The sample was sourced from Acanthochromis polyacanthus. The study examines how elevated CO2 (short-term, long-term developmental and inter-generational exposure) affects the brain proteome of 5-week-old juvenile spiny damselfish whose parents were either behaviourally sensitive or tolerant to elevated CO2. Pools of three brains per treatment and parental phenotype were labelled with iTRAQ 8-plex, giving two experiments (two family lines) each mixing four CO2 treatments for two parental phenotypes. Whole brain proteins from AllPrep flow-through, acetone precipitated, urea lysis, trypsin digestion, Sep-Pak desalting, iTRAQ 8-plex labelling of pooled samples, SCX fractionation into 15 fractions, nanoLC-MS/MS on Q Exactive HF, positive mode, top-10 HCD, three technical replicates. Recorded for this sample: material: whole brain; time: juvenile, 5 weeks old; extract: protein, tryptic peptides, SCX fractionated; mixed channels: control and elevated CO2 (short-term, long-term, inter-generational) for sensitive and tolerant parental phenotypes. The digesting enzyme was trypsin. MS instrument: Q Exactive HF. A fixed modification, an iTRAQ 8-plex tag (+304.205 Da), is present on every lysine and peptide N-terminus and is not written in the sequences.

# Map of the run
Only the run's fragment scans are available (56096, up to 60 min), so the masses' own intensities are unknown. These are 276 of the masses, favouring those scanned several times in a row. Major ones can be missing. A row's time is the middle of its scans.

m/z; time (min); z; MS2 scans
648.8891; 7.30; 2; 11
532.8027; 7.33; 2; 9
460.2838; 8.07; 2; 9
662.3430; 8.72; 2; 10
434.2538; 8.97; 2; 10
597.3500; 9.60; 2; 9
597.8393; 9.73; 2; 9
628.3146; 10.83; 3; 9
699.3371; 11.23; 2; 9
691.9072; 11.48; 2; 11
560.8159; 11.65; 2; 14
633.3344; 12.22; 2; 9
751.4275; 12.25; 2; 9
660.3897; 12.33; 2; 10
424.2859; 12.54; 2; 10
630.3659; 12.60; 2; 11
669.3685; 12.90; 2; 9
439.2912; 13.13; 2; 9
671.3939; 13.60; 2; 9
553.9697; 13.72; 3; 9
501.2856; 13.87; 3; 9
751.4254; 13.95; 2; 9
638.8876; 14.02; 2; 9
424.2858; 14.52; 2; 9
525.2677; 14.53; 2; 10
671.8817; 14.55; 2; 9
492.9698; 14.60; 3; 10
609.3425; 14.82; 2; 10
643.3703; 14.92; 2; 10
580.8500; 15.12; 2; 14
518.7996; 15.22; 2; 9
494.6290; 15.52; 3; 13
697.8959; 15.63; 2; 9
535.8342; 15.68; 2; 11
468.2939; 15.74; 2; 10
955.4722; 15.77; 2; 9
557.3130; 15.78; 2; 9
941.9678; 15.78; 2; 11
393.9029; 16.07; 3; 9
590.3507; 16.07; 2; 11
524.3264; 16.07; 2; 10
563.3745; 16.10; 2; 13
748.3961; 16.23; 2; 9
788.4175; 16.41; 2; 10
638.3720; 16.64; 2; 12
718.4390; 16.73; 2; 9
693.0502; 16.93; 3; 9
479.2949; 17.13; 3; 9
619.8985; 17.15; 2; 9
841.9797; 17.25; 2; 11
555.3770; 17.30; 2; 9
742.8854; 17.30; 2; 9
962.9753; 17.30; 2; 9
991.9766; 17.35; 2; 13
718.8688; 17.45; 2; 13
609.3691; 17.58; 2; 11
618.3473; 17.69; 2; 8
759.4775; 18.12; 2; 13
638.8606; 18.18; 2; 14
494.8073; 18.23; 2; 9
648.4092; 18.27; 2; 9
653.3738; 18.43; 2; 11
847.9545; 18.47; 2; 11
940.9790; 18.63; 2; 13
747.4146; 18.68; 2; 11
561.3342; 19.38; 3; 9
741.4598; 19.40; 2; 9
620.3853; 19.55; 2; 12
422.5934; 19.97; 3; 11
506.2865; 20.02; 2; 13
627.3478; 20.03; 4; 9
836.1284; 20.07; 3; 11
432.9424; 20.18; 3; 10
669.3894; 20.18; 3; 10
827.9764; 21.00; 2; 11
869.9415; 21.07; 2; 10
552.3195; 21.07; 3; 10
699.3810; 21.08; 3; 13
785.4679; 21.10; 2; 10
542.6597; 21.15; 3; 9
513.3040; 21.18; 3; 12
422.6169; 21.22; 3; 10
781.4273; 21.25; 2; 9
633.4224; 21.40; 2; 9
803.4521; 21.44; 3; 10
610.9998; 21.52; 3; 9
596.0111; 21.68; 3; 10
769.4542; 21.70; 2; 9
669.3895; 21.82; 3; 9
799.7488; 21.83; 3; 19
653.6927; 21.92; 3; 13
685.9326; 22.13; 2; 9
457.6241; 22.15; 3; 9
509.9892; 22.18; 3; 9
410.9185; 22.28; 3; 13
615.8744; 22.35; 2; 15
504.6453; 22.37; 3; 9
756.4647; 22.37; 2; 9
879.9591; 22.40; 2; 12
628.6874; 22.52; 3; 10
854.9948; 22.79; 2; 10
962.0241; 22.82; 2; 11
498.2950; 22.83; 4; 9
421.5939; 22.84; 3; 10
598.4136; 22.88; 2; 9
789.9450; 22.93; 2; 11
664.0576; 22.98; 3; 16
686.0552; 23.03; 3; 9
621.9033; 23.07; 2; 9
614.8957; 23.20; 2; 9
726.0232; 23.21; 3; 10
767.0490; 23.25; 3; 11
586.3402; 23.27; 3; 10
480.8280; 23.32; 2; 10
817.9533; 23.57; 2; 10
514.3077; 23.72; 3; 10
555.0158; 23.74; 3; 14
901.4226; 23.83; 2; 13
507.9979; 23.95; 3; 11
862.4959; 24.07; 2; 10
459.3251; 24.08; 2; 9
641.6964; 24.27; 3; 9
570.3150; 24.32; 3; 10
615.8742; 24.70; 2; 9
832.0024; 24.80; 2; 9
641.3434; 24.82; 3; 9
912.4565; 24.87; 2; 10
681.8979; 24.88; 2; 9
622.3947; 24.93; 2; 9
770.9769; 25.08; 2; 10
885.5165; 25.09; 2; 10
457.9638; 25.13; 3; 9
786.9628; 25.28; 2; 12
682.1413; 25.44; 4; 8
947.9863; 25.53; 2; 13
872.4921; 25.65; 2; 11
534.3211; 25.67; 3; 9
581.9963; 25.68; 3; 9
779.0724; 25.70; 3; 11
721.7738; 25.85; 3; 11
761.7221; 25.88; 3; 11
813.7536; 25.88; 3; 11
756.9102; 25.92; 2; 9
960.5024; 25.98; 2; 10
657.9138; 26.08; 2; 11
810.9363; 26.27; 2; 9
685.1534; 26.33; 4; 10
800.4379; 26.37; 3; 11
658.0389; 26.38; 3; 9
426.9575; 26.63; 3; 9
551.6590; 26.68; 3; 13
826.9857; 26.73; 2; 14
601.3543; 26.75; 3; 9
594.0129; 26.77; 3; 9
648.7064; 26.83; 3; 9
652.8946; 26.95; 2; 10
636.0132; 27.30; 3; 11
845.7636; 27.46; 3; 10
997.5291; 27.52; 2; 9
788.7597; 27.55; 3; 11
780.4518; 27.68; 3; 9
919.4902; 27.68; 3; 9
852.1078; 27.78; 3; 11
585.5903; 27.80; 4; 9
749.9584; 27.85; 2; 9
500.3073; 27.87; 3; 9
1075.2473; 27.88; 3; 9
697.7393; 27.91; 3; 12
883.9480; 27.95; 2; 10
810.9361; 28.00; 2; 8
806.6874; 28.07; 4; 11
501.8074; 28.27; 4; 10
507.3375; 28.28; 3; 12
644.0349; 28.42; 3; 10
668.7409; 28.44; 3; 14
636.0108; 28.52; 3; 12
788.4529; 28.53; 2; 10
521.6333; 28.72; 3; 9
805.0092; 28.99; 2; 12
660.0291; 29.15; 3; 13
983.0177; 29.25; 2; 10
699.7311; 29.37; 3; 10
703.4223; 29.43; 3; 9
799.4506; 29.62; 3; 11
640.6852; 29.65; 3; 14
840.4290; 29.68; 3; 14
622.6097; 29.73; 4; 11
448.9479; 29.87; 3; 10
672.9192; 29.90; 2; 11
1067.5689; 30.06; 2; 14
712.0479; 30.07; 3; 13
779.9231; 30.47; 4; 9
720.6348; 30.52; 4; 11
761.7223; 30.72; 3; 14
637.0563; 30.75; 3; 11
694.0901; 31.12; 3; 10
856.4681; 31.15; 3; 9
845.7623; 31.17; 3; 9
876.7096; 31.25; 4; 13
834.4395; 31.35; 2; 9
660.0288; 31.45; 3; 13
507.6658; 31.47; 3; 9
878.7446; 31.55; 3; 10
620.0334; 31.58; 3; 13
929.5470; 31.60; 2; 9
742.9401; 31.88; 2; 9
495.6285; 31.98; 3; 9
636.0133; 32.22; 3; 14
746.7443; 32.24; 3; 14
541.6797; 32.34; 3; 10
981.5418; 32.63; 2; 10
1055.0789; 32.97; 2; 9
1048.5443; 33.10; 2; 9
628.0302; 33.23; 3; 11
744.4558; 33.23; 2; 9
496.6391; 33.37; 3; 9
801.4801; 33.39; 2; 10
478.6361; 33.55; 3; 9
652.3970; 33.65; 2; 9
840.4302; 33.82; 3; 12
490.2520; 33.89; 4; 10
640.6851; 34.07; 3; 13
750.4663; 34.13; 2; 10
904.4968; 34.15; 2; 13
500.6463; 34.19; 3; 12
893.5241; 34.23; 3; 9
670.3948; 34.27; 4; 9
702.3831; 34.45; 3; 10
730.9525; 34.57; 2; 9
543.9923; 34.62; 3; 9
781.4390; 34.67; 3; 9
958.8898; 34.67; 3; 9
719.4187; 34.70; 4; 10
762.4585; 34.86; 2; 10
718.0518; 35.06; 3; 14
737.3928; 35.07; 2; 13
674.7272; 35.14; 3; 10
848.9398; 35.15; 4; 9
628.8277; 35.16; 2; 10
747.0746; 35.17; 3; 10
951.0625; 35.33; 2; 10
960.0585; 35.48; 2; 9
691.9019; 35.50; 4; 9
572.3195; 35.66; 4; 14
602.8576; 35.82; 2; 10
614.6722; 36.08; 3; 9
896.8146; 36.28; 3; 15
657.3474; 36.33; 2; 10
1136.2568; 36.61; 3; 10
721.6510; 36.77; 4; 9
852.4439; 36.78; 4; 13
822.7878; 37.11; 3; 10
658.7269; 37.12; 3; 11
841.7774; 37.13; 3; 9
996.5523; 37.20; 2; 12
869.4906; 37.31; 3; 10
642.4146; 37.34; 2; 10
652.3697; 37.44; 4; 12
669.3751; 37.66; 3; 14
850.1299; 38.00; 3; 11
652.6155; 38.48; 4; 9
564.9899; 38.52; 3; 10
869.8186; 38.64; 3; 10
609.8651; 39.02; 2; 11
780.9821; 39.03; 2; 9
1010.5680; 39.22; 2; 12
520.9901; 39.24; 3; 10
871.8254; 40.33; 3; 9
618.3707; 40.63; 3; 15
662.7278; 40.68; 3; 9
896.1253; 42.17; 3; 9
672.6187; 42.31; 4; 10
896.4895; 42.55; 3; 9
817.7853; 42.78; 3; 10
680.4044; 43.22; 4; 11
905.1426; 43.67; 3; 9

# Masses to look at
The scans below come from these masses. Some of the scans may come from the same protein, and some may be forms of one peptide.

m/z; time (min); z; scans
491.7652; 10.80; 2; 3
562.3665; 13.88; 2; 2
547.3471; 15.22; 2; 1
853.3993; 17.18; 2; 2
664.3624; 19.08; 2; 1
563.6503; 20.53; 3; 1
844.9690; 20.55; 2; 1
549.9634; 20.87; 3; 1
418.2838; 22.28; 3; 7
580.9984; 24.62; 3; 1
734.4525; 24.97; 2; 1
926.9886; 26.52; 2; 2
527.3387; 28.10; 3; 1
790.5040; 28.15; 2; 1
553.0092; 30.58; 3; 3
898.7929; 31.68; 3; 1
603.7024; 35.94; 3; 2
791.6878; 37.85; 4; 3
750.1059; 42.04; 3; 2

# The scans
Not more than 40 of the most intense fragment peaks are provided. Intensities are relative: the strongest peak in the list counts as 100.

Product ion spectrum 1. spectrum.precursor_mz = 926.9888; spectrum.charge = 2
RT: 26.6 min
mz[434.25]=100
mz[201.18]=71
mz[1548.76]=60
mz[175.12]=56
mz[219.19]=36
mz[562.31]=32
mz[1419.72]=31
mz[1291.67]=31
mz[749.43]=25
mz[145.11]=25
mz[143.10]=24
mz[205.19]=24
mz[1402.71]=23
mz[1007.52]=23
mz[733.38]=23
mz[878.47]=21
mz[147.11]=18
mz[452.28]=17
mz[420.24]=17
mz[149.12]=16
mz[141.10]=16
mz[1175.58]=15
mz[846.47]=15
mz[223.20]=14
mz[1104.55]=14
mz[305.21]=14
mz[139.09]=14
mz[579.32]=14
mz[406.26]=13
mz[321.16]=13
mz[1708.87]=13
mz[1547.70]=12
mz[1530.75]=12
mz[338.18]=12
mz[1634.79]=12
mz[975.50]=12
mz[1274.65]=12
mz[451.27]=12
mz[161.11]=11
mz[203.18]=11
Shortlist:
* EQGNIEEAVQLYR, secure
Protein: UDP-N-acetylglucosamine--peptide N-acetylglucosaminyltransferase 110 kDa subunit (A0A3Q1EM85)
Ion assignments: 175.12 -> y1+, 305.21 -> whole tag, 321.16 -> y2-NH3+, 338.18 -> y2+, 406.26 -> a1+, 434.25 -> b1+, 562.31 -> b2+, 579.32 -> y4+, 733.38 -> b4+, 749.43 -> y6+, 846.47 -> b5+, 878.47 -> y7+, 975.50 -> b6+, 1007.52 -> y8+, 1104.55 -> b7+, 1175.58 -> b8+, 1274.65 -> b9+, 1291.67 -> y11+, 1402.71 -> b10+, 1419.72 -> y12+

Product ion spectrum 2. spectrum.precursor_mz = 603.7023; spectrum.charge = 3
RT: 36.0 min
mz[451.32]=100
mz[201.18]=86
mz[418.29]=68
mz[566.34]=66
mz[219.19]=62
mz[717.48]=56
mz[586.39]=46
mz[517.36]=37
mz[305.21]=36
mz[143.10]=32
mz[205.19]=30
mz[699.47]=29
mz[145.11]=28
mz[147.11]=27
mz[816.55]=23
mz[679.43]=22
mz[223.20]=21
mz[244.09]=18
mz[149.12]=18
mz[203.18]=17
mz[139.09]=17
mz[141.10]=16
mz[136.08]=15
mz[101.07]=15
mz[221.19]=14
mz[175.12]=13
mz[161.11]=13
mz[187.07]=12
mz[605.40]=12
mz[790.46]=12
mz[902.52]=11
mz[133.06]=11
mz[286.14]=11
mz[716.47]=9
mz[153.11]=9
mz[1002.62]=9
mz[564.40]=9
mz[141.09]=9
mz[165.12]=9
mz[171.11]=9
Shortlist:
* LVSIVADQLDK, secure
Protein: UDP-N-acetylglucosamine--peptide N-acetylglucosaminyltransferase 110 kDa subunit (A0A3Q1EM85)
Ion assignments: 101.07 -> immonium Q, 171.11 -> internal-VA, 187.07 -> internal-AD, 244.09 -> internal-DQ, 286.14 -> internal-VAD, 305.21 -> whole tag, 418.29 -> b1+, 451.32 -> y1+, 517.36 -> b2+, 566.34 -> y2+, 586.39 -> b3-H2O+, 679.43 -> y3+, 699.47 -> b4-H2O+, 717.48 -> b4+, 790.46 -> y4-NH3+, 816.55 -> b5+, 1002.62 -> b7+

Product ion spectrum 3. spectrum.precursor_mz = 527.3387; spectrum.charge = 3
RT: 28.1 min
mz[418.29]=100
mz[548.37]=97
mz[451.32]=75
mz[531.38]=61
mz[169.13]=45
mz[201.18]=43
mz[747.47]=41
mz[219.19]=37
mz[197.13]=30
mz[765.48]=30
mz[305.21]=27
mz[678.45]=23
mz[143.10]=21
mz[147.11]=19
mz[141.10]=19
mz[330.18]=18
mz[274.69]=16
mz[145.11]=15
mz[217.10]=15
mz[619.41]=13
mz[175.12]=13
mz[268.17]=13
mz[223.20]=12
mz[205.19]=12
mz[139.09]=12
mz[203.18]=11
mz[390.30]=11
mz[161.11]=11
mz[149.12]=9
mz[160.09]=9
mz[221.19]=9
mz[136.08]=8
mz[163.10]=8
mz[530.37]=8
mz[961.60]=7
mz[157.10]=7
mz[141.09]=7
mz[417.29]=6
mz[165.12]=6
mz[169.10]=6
Shortlist:
* IIFSPVAPK, secure
Protein: UDP-N-acetylglucosamine--peptide N-acetylglucosaminyltransferase 110 kDa subunit (A0A3Q1EM85)
Ion assignments: 141.10 -> internal-AP-CO, 169.10 -> internal-AP, 169.13 -> internal-PV-CO, 197.13 -> internal-PV, 268.17 -> internal-PVA, 274.69 -> y2++, 305.21 -> whole tag, 390.30 -> a1+, 418.29 -> b1+, 451.32 -> y1+, 531.38 -> b2+, 548.37 -> y2+, 619.41 -> y3+, 678.45 -> b3+, 747.47 -> b4-H2O+, 765.48 -> b4+, 961.60 -> b6+

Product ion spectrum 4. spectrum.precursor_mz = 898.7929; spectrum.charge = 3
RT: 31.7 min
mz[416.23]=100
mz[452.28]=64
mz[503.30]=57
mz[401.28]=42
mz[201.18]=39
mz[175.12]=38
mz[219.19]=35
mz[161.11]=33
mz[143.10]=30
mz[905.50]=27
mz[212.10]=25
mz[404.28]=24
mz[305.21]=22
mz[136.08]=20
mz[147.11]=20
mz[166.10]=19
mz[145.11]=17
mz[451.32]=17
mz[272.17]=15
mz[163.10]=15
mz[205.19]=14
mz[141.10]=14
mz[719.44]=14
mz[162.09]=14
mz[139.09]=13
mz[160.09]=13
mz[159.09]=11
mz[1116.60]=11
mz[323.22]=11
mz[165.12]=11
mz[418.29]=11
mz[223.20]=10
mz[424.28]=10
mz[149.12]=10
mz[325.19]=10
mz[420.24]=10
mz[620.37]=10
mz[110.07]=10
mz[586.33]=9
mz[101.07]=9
Shortlist:
* FPAVGEPNIQQYAQNM[+15.9949]GLPGSR, probable
Protein: UDP-N-acetylglucosamine--peptide N-acetylglucosaminyltransferase 110 kDa subunit (A0A3Q1EM85)
Ion assignments: 101.07 -> immonium Q, 136.08 -> immonium Y, 160.09 -> y3++, 175.12 -> y1+, 305.21 -> whole tag, 325.19 -> internal-PNI, 416.23 -> y4+, 424.28 -> a1+, 452.28 -> b1+, 586.33 -> y6+, 620.37 -> b3+, 719.44 -> b4+, 905.50 -> b6+, 1116.60 -> b8+

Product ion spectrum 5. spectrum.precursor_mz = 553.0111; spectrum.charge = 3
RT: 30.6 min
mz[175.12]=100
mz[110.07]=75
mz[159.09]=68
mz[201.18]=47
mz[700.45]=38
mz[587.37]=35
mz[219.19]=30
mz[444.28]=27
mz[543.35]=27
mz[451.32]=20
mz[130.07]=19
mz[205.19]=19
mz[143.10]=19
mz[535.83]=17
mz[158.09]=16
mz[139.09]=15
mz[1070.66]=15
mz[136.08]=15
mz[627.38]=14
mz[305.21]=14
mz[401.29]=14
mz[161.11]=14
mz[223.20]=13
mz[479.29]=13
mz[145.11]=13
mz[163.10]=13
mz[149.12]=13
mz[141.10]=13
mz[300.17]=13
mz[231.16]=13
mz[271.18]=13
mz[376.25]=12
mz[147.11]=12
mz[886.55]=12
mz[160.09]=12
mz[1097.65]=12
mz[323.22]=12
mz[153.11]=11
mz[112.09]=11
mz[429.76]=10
Shortlist:
* RVPNSVLWLLR, secure
Protein: UDP-N-acetylglucosamine--peptide N-acetylglucosaminyltransferase 110 kDa subunit (A0A3Q1EM85)
Ion assignments: 112.09 -> immonium R-NH3, 158.09 -> y1-NH3+, 159.09 -> immonium W, 175.12 -> y1+, 231.16 -> b1++, 271.18 -> y2-NH3+, 300.17 -> internal-LW, 401.29 -> y3+, 429.76 -> b5++, 479.29 -> b6++, 535.83 -> b7++, 543.35 -> b2-NH3+, 587.37 -> y4+, 700.45 -> y5+, 886.55 -> y7+, 1070.66 -> b7+, 1097.65 -> y9+

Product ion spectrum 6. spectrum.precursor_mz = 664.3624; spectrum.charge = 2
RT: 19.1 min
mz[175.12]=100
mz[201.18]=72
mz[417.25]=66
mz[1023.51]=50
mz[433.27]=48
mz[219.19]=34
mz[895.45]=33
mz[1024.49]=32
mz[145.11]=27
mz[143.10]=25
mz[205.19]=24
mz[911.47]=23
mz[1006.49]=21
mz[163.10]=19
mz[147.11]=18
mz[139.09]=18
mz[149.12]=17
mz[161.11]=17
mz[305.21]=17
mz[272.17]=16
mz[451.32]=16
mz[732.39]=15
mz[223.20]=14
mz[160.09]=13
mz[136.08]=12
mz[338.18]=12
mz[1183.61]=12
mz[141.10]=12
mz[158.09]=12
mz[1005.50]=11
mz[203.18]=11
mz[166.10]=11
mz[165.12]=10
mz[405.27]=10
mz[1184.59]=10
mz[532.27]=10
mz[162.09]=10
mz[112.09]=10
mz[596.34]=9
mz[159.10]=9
Shortlist:
* QYTVDLER, secure
Protein: UDP-N-acetylglucosamine--peptide N-acetylglucosaminyltransferase 110 kDa subunit (A0A3Q1EM85)
Ion assignments: 112.09 -> immonium R-NH3, 136.08 -> immonium Y, 158.09 -> y1-NH3+, 175.12 -> y1+, 305.21 -> whole tag, 405.27 -> a1+, 417.25 -> y3+, 433.27 -> b1+, 532.27 -> y4+, 596.34 -> b2+, 732.39 -> y6+, 895.45 -> y7+, 911.47 -> b5+

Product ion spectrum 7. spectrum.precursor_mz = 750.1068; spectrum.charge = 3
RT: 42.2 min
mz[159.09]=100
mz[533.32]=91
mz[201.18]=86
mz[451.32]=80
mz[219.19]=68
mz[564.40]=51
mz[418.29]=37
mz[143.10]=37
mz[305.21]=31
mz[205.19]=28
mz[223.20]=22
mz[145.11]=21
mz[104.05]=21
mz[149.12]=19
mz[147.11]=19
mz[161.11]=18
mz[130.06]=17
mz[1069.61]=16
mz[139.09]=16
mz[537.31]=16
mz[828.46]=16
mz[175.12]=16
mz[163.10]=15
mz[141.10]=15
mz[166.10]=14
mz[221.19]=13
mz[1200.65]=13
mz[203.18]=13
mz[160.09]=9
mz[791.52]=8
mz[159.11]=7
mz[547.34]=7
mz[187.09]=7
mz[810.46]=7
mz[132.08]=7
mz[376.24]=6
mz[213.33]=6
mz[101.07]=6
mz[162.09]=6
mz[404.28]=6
Shortlist:
* IDPPTLQMWANILK, secure
Protein: UDP-N-acetylglucosamine--peptide N-acetylglucosaminyltransferase 110 kDa subunit (A0A3Q1EM85)
Ion assignments: 101.07 -> immonium Q, 104.05 -> immonium M, 159.09 -> immonium W, 305.21 -> whole tag, 418.29 -> b1+, 451.32 -> y1+, 533.32 -> b2+, 564.40 -> y2+, 791.52 -> y4+, 810.46 -> b5-H2O+, 828.46 -> b5+, 1069.61 -> b7+, 1200.65 -> b8+

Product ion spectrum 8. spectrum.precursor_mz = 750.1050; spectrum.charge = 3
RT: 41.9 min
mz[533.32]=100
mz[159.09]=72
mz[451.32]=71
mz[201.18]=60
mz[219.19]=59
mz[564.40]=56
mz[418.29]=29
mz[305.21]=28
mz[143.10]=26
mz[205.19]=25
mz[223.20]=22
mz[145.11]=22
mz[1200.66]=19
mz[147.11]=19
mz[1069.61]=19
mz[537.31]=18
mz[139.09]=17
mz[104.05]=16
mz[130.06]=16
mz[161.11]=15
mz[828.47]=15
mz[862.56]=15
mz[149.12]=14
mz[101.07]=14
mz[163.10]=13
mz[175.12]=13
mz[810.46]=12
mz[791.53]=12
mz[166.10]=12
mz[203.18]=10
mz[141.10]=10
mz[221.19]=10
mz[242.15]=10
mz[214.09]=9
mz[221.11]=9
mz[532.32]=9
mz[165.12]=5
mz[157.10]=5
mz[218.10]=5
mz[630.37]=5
The same precursor as scan 7 and at about the same time. The peaks in common include scan 7's b1+, b2+, b5+, b7+, b8+, y1+, y2+ and y4+.
Shortlist:
* IDPPTLQMWANILK, secure
Protein: UDP-N-acetylglucosamine--peptide N-acetylglucosaminyltransferase 110 kDa subunit (A0A3Q1EM85)
Ion assignments: 101.07 -> immonium Q, 104.05 -> immonium M, 159.09 -> immonium W, 242.15 -> internal-LQ, 305.21 -> whole tag, 418.29 -> b1+, 451.32 -> y1+, 533.32 -> b2+, 564.40 -> y2+, 630.37 -> b3+, 791.53 -> y4+, 810.46 -> b5-H2O+, 828.47 -> b5+, 862.56 -> y5+, 1069.61 -> b7+, 1200.66 -> b8+

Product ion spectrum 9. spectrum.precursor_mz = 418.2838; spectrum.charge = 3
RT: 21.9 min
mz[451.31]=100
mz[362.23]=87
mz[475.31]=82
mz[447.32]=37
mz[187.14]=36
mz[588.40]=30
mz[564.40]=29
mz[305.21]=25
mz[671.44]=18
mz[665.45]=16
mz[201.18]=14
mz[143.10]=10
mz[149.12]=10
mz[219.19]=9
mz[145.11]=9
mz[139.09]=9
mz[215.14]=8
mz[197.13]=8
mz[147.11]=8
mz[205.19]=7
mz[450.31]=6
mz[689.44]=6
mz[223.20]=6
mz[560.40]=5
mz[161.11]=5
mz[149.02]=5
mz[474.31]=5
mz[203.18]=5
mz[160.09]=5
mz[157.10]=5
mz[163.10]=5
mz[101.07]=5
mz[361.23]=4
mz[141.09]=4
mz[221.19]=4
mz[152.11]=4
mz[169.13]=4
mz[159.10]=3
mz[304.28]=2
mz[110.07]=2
Shortlist: no confident match

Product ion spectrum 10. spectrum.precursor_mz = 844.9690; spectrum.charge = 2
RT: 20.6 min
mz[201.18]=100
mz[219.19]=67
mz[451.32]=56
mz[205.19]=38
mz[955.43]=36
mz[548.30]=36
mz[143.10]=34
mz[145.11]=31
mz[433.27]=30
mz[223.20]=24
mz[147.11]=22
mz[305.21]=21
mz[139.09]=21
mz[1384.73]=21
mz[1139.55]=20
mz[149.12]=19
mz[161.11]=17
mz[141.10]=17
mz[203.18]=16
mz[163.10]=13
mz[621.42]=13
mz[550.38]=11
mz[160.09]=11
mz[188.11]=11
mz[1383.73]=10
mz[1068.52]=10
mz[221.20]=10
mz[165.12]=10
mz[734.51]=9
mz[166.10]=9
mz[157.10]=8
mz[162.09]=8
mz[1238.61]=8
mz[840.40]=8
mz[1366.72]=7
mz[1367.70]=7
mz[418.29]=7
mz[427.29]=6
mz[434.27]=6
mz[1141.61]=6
Shortlist:
* QDYEDIAVK, secure
Protein: UDP-N-acetylglucosamine--peptide N-acetylglucosaminyltransferase 110 kDa subunit (A0A3Q1EM85)
Ion assignments: 305.21 -> whole tag, 433.27 -> b1+, 451.32 -> y1+, 548.30 -> b2+, 550.38 -> y2+, 621.42 -> y3+, 734.51 -> y4+, 840.40 -> b4+, 955.43 -> b5+, 1068.52 -> b6+, 1139.55 -> b7+, 1238.61 -> b8+

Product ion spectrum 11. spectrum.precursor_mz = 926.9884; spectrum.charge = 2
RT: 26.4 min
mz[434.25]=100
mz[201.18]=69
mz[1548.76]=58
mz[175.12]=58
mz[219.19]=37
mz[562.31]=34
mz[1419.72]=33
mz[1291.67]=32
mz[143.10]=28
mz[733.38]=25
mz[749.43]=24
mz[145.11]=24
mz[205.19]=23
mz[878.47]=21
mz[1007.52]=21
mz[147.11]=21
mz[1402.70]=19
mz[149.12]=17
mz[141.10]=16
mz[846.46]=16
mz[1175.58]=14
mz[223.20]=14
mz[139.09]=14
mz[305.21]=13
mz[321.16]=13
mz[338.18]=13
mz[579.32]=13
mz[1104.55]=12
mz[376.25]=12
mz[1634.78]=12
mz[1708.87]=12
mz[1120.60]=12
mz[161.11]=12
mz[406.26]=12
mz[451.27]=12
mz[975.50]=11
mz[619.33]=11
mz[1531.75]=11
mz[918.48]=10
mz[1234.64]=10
The same precursor as scan 1 and at about the same time. Recurring here: scan 1's y1+, y2+, y4+, y6+, y7+, y8+, y11+ and y12+.
Shortlist:
* EQGNIEEAVQLYR, secure
Protein: UDP-N-acetylglucosamine--peptide N-acetylglucosaminyltransferase 110 kDa subunit (A0A3Q1EM85)
Ion assignments: 175.12 -> y1+, 305.21 -> whole tag, 321.16 -> y2-NH3+, 338.18 -> y2+, 406.26 -> a1+, 434.25 -> b1+, 451.27 -> y3+, 562.31 -> b2+, 579.32 -> y4+, 619.33 -> b3+, 733.38 -> b4+, 749.43 -> y6+, 846.46 -> b5+, 878.47 -> y7+, 918.48 -> parent-NH3++, 975.50 -> b6+, 1007.52 -> y8+, 1104.55 -> b7+, 1120.60 -> y9+, 1175.58 -> b8+, 1234.64 -> y10+, 1291.67 -> y11+, 1402.70 -> b10+, 1419.72 -> y12+

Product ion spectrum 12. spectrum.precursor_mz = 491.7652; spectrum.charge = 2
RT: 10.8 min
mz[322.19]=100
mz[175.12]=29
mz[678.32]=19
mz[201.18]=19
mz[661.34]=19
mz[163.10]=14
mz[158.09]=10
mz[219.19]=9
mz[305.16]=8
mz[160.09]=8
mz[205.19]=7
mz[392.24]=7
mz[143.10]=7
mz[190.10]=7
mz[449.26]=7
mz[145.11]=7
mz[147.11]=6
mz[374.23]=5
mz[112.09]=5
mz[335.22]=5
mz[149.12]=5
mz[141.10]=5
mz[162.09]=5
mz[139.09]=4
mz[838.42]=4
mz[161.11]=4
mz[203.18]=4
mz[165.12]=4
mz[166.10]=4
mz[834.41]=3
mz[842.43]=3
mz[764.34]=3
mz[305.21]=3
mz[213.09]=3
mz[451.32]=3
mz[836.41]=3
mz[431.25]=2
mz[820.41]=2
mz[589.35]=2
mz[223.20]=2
Shortlist: unassigned

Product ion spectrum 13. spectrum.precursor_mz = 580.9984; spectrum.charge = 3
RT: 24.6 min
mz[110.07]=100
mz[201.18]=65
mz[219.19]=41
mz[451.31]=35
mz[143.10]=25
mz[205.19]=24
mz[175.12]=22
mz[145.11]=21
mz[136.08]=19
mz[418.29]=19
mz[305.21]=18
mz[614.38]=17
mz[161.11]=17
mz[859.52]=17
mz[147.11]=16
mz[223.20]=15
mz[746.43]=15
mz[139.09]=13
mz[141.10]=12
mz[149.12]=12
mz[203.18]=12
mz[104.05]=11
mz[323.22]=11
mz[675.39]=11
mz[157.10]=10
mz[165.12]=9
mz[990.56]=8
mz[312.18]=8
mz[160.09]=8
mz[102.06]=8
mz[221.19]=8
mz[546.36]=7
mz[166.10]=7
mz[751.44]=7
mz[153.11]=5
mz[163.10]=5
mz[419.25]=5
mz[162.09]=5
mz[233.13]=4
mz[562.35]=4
Shortlist:
* LQEALMHYK, probable
Protein: UDP-N-acetylglucosamine--peptide N-acetylglucosaminyltransferase 110 kDa subunit (A0A3Q1EM85)
Ion assignments: 102.06 -> immonium E, 104.05 -> immonium M, 110.07 -> immonium H, 136.08 -> immonium Y, 305.21 -> whole tag, 418.29 -> b1+, 451.31 -> y1+, 546.36 -> b2+, 614.38 -> y2+, 675.39 -> b3+, 746.43 -> b4+, 751.44 -> y3+, 859.52 -> b5+, 990.56 -> b6+

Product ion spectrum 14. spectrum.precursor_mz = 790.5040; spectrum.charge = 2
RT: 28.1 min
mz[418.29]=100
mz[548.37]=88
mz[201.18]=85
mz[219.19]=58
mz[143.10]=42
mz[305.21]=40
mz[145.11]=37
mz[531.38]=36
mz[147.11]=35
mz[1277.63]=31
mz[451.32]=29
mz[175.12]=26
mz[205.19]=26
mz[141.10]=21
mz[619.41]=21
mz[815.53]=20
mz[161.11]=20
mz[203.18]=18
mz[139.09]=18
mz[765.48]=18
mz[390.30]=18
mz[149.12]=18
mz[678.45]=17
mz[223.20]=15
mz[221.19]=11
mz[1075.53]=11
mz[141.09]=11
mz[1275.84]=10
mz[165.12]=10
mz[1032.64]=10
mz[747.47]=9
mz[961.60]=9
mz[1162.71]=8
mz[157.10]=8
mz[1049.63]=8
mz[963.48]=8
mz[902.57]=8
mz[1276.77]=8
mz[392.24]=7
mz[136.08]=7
The same neutral mass as scan 3, in a different charge state and at about the same time. Shared peaks include that scan's b1+, b2+, b3+, b4+, b6+, y1+, y2+ and y3+.
Shortlist:
* IIFSPVAPK, secure
Protein: UDP-N-acetylglucosamine--peptide N-acetylglucosaminyltransferase 110 kDa subunit (A0A3Q1EM85)
Ion assignments: 305.21 -> whole tag, 390.30 -> a1+, 418.29 -> b1+, 451.32 -> y1+, 531.38 -> b2+, 548.37 -> y2+, 619.41 -> y3+, 678.45 -> b3+, 747.47 -> b4-H2O+, 765.48 -> b4+, 815.53 -> y5+, 961.60 -> b6+, 1032.64 -> b7+, 1049.63 -> y7+, 1162.71 -> y8+

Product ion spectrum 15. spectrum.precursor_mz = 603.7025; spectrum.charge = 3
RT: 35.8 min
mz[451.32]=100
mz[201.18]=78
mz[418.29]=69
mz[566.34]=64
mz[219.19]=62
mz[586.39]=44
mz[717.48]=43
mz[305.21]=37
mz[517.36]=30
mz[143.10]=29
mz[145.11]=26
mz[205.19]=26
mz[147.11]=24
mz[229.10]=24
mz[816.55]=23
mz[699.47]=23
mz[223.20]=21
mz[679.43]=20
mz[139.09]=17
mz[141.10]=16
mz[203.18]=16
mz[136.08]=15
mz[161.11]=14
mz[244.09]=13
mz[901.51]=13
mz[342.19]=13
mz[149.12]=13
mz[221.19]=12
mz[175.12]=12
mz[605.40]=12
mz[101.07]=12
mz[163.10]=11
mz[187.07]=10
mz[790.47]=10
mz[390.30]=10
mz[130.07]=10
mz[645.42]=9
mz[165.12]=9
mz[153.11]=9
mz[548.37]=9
Same precursor as scan 2 and at about the same time. Shared peaks include that scan's b1+, b2+, b4+, b5+, y1+, y2+ and y3+.
Shortlist:
* LVSIVADQLDK, secure
Protein: UDP-N-acetylglucosamine--peptide N-acetylglucosaminyltransferase 110 kDa subunit (A0A3Q1EM85)
Ion assignments: 101.07 -> immonium Q, 187.07 -> internal-AD, 244.09 -> internal-DQ, 305.21 -> whole tag, 390.30 -> a1+, 418.29 -> b1+, 451.32 -> y1+, 517.36 -> b2+, 566.34 -> y2+, 586.39 -> b3-H2O+, 679.43 -> y3+, 699.47 -> b4-H2O+, 717.48 -> b4+, 816.55 -> b5+

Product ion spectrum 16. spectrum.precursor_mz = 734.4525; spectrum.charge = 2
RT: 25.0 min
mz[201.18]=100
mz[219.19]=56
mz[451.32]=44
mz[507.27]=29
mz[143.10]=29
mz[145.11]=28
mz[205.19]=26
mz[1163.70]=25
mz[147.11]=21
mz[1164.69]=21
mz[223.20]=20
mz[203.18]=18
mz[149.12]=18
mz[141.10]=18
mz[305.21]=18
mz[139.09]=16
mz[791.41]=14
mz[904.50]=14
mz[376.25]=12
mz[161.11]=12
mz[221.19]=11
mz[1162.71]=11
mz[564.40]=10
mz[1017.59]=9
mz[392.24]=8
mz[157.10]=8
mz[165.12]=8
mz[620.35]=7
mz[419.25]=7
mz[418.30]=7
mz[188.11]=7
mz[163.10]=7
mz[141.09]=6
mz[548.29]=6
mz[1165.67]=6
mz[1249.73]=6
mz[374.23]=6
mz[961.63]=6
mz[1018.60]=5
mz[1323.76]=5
Shortlist:
* SDLGNLLK, secure
Protein: UDP-N-acetylglucosamine--peptide N-acetylglucosaminyltransferase 110 kDa subunit (A0A3Q1EM85)
Ion assignments: 305.21 -> whole tag, 392.24 -> b1+, 451.32 -> y1+, 507.27 -> b2+, 564.40 -> y2+, 620.35 -> b3+, 791.41 -> b5+, 904.50 -> b6+, 961.63 -> y6+, 1017.59 -> b7+

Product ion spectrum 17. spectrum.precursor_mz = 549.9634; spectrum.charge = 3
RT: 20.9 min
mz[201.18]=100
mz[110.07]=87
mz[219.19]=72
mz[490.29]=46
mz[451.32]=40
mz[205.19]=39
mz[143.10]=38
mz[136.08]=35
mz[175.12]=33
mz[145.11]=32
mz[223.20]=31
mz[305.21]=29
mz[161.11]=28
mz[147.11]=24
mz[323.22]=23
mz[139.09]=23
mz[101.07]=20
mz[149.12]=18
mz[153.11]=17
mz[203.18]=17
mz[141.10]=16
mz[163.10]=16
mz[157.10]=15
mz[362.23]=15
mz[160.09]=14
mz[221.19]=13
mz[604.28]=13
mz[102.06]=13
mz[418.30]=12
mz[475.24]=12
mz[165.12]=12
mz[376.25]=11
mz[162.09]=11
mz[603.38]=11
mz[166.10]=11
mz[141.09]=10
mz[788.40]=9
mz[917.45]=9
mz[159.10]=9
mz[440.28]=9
Shortlist:
* GQLQEAIEHYR, secure
Protein: UDP-N-acetylglucosamine--peptide N-acetylglucosaminyltransferase 110 kDa subunit (A0A3Q1EM85)
Ion assignments: 101.07 -> immonium Q, 102.06 -> immonium E, 110.07 -> immonium H, 136.08 -> immonium Y, 175.12 -> y1+, 305.21 -> whole tag, 362.23 -> b1+, 475.24 -> y3+, 490.29 -> b2+, 603.38 -> b3+, 604.28 -> y4+, 788.40 -> y6+, 917.45 -> y7+

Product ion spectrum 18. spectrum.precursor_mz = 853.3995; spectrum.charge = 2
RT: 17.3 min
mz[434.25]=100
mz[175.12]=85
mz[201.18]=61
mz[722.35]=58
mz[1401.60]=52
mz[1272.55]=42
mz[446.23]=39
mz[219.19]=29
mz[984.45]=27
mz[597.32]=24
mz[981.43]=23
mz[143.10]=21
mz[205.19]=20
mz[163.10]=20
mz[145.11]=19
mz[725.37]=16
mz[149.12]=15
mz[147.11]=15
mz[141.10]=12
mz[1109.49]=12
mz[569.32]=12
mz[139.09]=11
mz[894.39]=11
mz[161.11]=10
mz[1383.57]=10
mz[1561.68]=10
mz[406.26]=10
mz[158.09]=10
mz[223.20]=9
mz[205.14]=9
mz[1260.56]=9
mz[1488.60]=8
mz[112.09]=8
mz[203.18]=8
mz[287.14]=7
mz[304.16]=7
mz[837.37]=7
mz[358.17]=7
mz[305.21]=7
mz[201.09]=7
Shortlist:
* EYQSGDFEAAER, secure
Protein: UDP-N-acetylglucosamine--peptide N-acetylglucosaminyltransferase 110 kDa subunit (A0A3Q1EM85)
Ion assignments: 112.09 -> immonium R-NH3, 158.09 -> y1-NH3+, 175.12 -> y1+, 201.09 -> internal-EA, 287.14 -> y2-NH3+, 304.16 -> y2+, 305.21 -> whole tag, 358.17 -> y3-NH3+, 406.26 -> a1+, 434.25 -> b1+, 446.23 -> y4+, 569.32 -> a2+, 597.32 -> b2+, 722.35 -> y6+, 725.37 -> b3+, 837.37 -> y7+, 894.39 -> y8+, 981.43 -> y9+, 984.45 -> b6+, 1109.49 -> y10+, 1260.56 -> b8+, 1272.55 -> y11+

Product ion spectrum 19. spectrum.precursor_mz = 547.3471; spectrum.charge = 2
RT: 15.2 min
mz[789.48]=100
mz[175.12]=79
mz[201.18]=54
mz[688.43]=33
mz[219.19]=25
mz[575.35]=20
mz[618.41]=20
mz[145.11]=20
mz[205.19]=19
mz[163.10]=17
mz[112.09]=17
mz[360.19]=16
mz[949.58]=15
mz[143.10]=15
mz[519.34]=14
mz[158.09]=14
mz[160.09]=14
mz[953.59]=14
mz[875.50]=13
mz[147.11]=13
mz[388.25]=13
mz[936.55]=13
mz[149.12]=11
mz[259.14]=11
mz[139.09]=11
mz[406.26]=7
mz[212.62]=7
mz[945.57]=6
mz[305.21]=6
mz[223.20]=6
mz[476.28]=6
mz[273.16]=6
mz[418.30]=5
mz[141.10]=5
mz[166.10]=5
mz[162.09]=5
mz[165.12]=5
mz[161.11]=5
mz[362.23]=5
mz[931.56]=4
Shortlist:
* TIVVTTR, probable
Protein: UDP-N-acetylglucosamine--peptide N-acetylglucosaminyltransferase 110 kDa subunit (A0A3Q1EM85)
Ion assignments: 112.09 -> immonium R-NH3, 158.09 -> y1-NH3+, 175.12 -> y1+, 259.14 -> y2-NH3+, 305.21 -> whole tag, 360.19 -> y3-NH3+, 406.26 -> b1+, 476.28 -> y4+, 519.34 -> b2+, 575.35 -> y5+, 618.41 -> b3+, 688.43 -> y6+

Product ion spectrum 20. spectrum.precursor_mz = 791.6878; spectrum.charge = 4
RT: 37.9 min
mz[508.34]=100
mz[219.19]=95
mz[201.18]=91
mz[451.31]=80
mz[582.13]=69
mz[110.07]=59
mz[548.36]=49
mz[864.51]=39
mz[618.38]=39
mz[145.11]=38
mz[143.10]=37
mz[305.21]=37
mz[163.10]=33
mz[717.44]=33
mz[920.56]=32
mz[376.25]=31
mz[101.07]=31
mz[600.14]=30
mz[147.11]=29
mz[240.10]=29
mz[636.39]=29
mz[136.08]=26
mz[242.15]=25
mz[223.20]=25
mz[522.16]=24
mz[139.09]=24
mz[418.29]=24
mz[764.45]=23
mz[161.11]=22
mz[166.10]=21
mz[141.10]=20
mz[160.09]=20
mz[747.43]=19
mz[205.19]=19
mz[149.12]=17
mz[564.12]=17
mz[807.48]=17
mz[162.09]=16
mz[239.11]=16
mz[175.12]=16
Shortlist:
* ALEVFPEFAAAHSNLASVLQQQGK, probable
Protein: UDP-N-acetylglucosamine--peptide N-acetylglucosaminyltransferase 110 kDa subunit (A0A3Q1EM85)
Ion assignments: 101.07 -> immonium Q, 110.07 -> immonium H, 305.21 -> whole tag, 376.25 -> b1+, 451.31 -> y1+, 508.34 -> y2+, 618.38 -> b3+, 636.39 -> y3+, 717.44 -> b4+, 747.43 -> y4-NH3+, 764.45 -> y4+, 864.51 -> b5+

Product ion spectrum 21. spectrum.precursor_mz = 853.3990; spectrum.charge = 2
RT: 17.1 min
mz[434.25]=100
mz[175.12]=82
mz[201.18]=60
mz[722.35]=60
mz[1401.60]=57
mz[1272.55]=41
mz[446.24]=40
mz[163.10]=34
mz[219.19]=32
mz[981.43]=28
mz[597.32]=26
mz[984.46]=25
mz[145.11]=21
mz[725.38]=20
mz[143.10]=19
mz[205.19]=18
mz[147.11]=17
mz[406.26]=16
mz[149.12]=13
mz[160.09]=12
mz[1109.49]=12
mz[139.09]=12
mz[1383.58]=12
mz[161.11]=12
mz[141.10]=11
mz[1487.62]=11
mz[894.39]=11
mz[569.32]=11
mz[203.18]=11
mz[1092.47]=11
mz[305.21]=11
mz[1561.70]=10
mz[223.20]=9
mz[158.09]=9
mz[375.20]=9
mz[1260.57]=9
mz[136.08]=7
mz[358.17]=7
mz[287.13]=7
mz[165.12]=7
The same precursor as scan 18 and at about the same time. The peaks in common include scan 18's b8+, y1+, y4+, y6+, y8+, y9+, y10+ and y11+.
Shortlist:
* EYQSGDFEAAER, secure
Protein: UDP-N-acetylglucosamine--peptide N-acetylglucosaminyltransferase 110 kDa subunit (A0A3Q1EM85)
Ion assignments: 136.08 -> immonium Y, 158.09 -> y1-NH3+, 175.12 -> y1+, 287.13 -> y2-NH3+, 358.17 -> y3-NH3+, 375.20 -> y3+, 406.26 -> a1+, 434.25 -> b1+, 446.24 -> y4+, 569.32 -> a2+, 597.32 -> b2+, 722.35 -> y6+, 725.38 -> b3+, 894.39 -> y8+, 981.43 -> y9+, 984.46 -> b6+, 1092.47 -> y10-NH3+, 1109.49 -> y10+, 1260.57 -> b8+, 1272.55 -> y11+

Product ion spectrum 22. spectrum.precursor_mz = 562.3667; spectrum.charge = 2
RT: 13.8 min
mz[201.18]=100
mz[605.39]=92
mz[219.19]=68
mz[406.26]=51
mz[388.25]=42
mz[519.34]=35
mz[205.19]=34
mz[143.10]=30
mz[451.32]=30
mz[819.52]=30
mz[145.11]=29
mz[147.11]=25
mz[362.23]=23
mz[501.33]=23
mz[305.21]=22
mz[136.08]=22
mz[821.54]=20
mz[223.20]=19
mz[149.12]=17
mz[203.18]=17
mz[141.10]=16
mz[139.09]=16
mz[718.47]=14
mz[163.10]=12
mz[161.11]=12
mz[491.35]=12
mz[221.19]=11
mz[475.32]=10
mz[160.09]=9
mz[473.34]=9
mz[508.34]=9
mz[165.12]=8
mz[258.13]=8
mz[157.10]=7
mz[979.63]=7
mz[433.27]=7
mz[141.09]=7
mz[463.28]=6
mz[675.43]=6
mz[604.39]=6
Shortlist: no confident match

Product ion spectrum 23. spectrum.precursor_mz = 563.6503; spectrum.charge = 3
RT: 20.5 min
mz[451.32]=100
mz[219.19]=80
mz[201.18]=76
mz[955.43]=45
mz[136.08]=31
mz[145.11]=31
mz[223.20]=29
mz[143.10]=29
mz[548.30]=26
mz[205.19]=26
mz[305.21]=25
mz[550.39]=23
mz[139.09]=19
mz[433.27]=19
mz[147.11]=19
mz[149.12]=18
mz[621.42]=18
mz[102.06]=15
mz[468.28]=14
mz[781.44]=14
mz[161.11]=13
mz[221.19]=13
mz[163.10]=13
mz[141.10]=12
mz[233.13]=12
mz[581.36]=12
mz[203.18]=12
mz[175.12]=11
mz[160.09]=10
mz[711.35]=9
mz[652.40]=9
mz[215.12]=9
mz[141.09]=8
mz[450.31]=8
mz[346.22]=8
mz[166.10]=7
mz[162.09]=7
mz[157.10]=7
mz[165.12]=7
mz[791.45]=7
The same neutral mass as scan 10, in a different charge state and at about the same time. Recurring here: that scan's b1+, b2+, b5+, y1+, y2+ and y3+.
Shortlist:
* QDYEDIAVK, secure
Protein: UDP-N-acetylglucosamine--peptide N-acetylglucosaminyltransferase 110 kDa subunit (A0A3Q1EM85)
Ion assignments: 102.06 -> immonium E, 136.08 -> immonium Y, 305.21 -> whole tag, 433.27 -> b1+, 451.32 -> y1+, 548.30 -> b2+, 550.39 -> y2+, 621.42 -> y3+, 711.35 -> b3+, 955.43 -> b5+

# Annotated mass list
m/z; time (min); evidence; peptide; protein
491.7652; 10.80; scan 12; unlabelled; -
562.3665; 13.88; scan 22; unlabelled; -
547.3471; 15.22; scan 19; TIVVTTR; UDP-N-acetylglucosamine--peptide N-acetylglucosaminyltransferase 110 kDa subunit (A0A3Q1EM85)
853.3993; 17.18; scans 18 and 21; EYQSGDFEAAER; UDP-N-acetylglucosamine--peptide N-acetylglucosaminyltransferase 110 kDa subunit (A0A3Q1EM85)
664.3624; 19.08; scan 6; QYTVDLER; UDP-N-acetylglucosamine--peptide N-acetylglucosaminyltransferase 110 kDa subunit (A0A3Q1EM85)
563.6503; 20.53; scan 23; QDYEDIAVK; UDP-N-acetylglucosamine--peptide N-acetylglucosaminyltransferase 110 kDa subunit (A0A3Q1EM85)
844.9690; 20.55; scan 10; QDYEDIAVK; UDP-N-acetylglucosamine--peptide N-acetylglucosaminyltransferase 110 kDa subunit (A0A3Q1EM85)
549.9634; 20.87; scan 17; GQLQEAIEHYR; UDP-N-acetylglucosamine--peptide N-acetylglucosaminyltransferase 110 kDa subunit (A0A3Q1EM85)
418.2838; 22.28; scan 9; unlabelled; -
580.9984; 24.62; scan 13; LQEALMHYK; UDP-N-acetylglucosamine--peptide N-acetylglucosaminyltransferase 110 kDa subunit (A0A3Q1EM85)
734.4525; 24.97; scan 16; SDLGNLLK; UDP-N-acetylglucosamine--peptide N-acetylglucosaminyltransferase 110 kDa subunit (A0A3Q1EM85)
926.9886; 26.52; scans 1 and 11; EQGNIEEAVQLYR; UDP-N-acetylglucosamine--peptide N-acetylglucosaminyltransferase 110 kDa subunit (A0A3Q1EM85)
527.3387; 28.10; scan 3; IIFSPVAPK; UDP-N-acetylglucosamine--peptide N-acetylglucosaminyltransferase 110 kDa subunit (A0A3Q1EM85)
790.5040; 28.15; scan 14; IIFSPVAPK; UDP-N-acetylglucosamine--peptide N-acetylglucosaminyltransferase 110 kDa subunit (A0A3Q1EM85)
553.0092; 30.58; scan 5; RVPNSVLWLLR; UDP-N-acetylglucosamine--peptide N-acetylglucosaminyltransferase 110 kDa subunit (A0A3Q1EM85)
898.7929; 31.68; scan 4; FPAVGEPNIQQYAQNM[+15.9949]GLPGSR; UDP-N-acetylglucosamine--peptide N-acetylglucosaminyltransferase 110 kDa subunit (A0A3Q1EM85)
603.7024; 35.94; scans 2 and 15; LVSIVADQLDK; UDP-N-acetylglucosamine--peptide N-acetylglucosaminyltransferase 110 kDa subunit (A0A3Q1EM85)
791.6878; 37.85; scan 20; ALEVFPEFAAAHSNLASVLQQQGK; UDP-N-acetylglucosamine--peptide N-acetylglucosaminyltransferase 110 kDa subunit (A0A3Q1EM85)
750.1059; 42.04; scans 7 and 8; IDPPTLQMWANILK; UDP-N-acetylglucosamine--peptide N-acetylglucosaminyltransferase 110 kDa subunit (A0A3Q1EM85)

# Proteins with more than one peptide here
- Scans 1, 2, 3, 4, 5, 6, 7, 8, 10, 11, 13, 14, 15, 16, 17, 18, 19, 20, 21 and 23: 14 peptides of UDP-N-acetylglucosamine--peptide N-acetylglucosaminyltransferase 110 kDa subunit (A0A3Q1EM85). These scans cover residues 31-42, 103-113, 161-168, 339-351, 353-385, 489-499, 826-832, 853-908, 974-982 and 1011-1018 of its 1048 residues.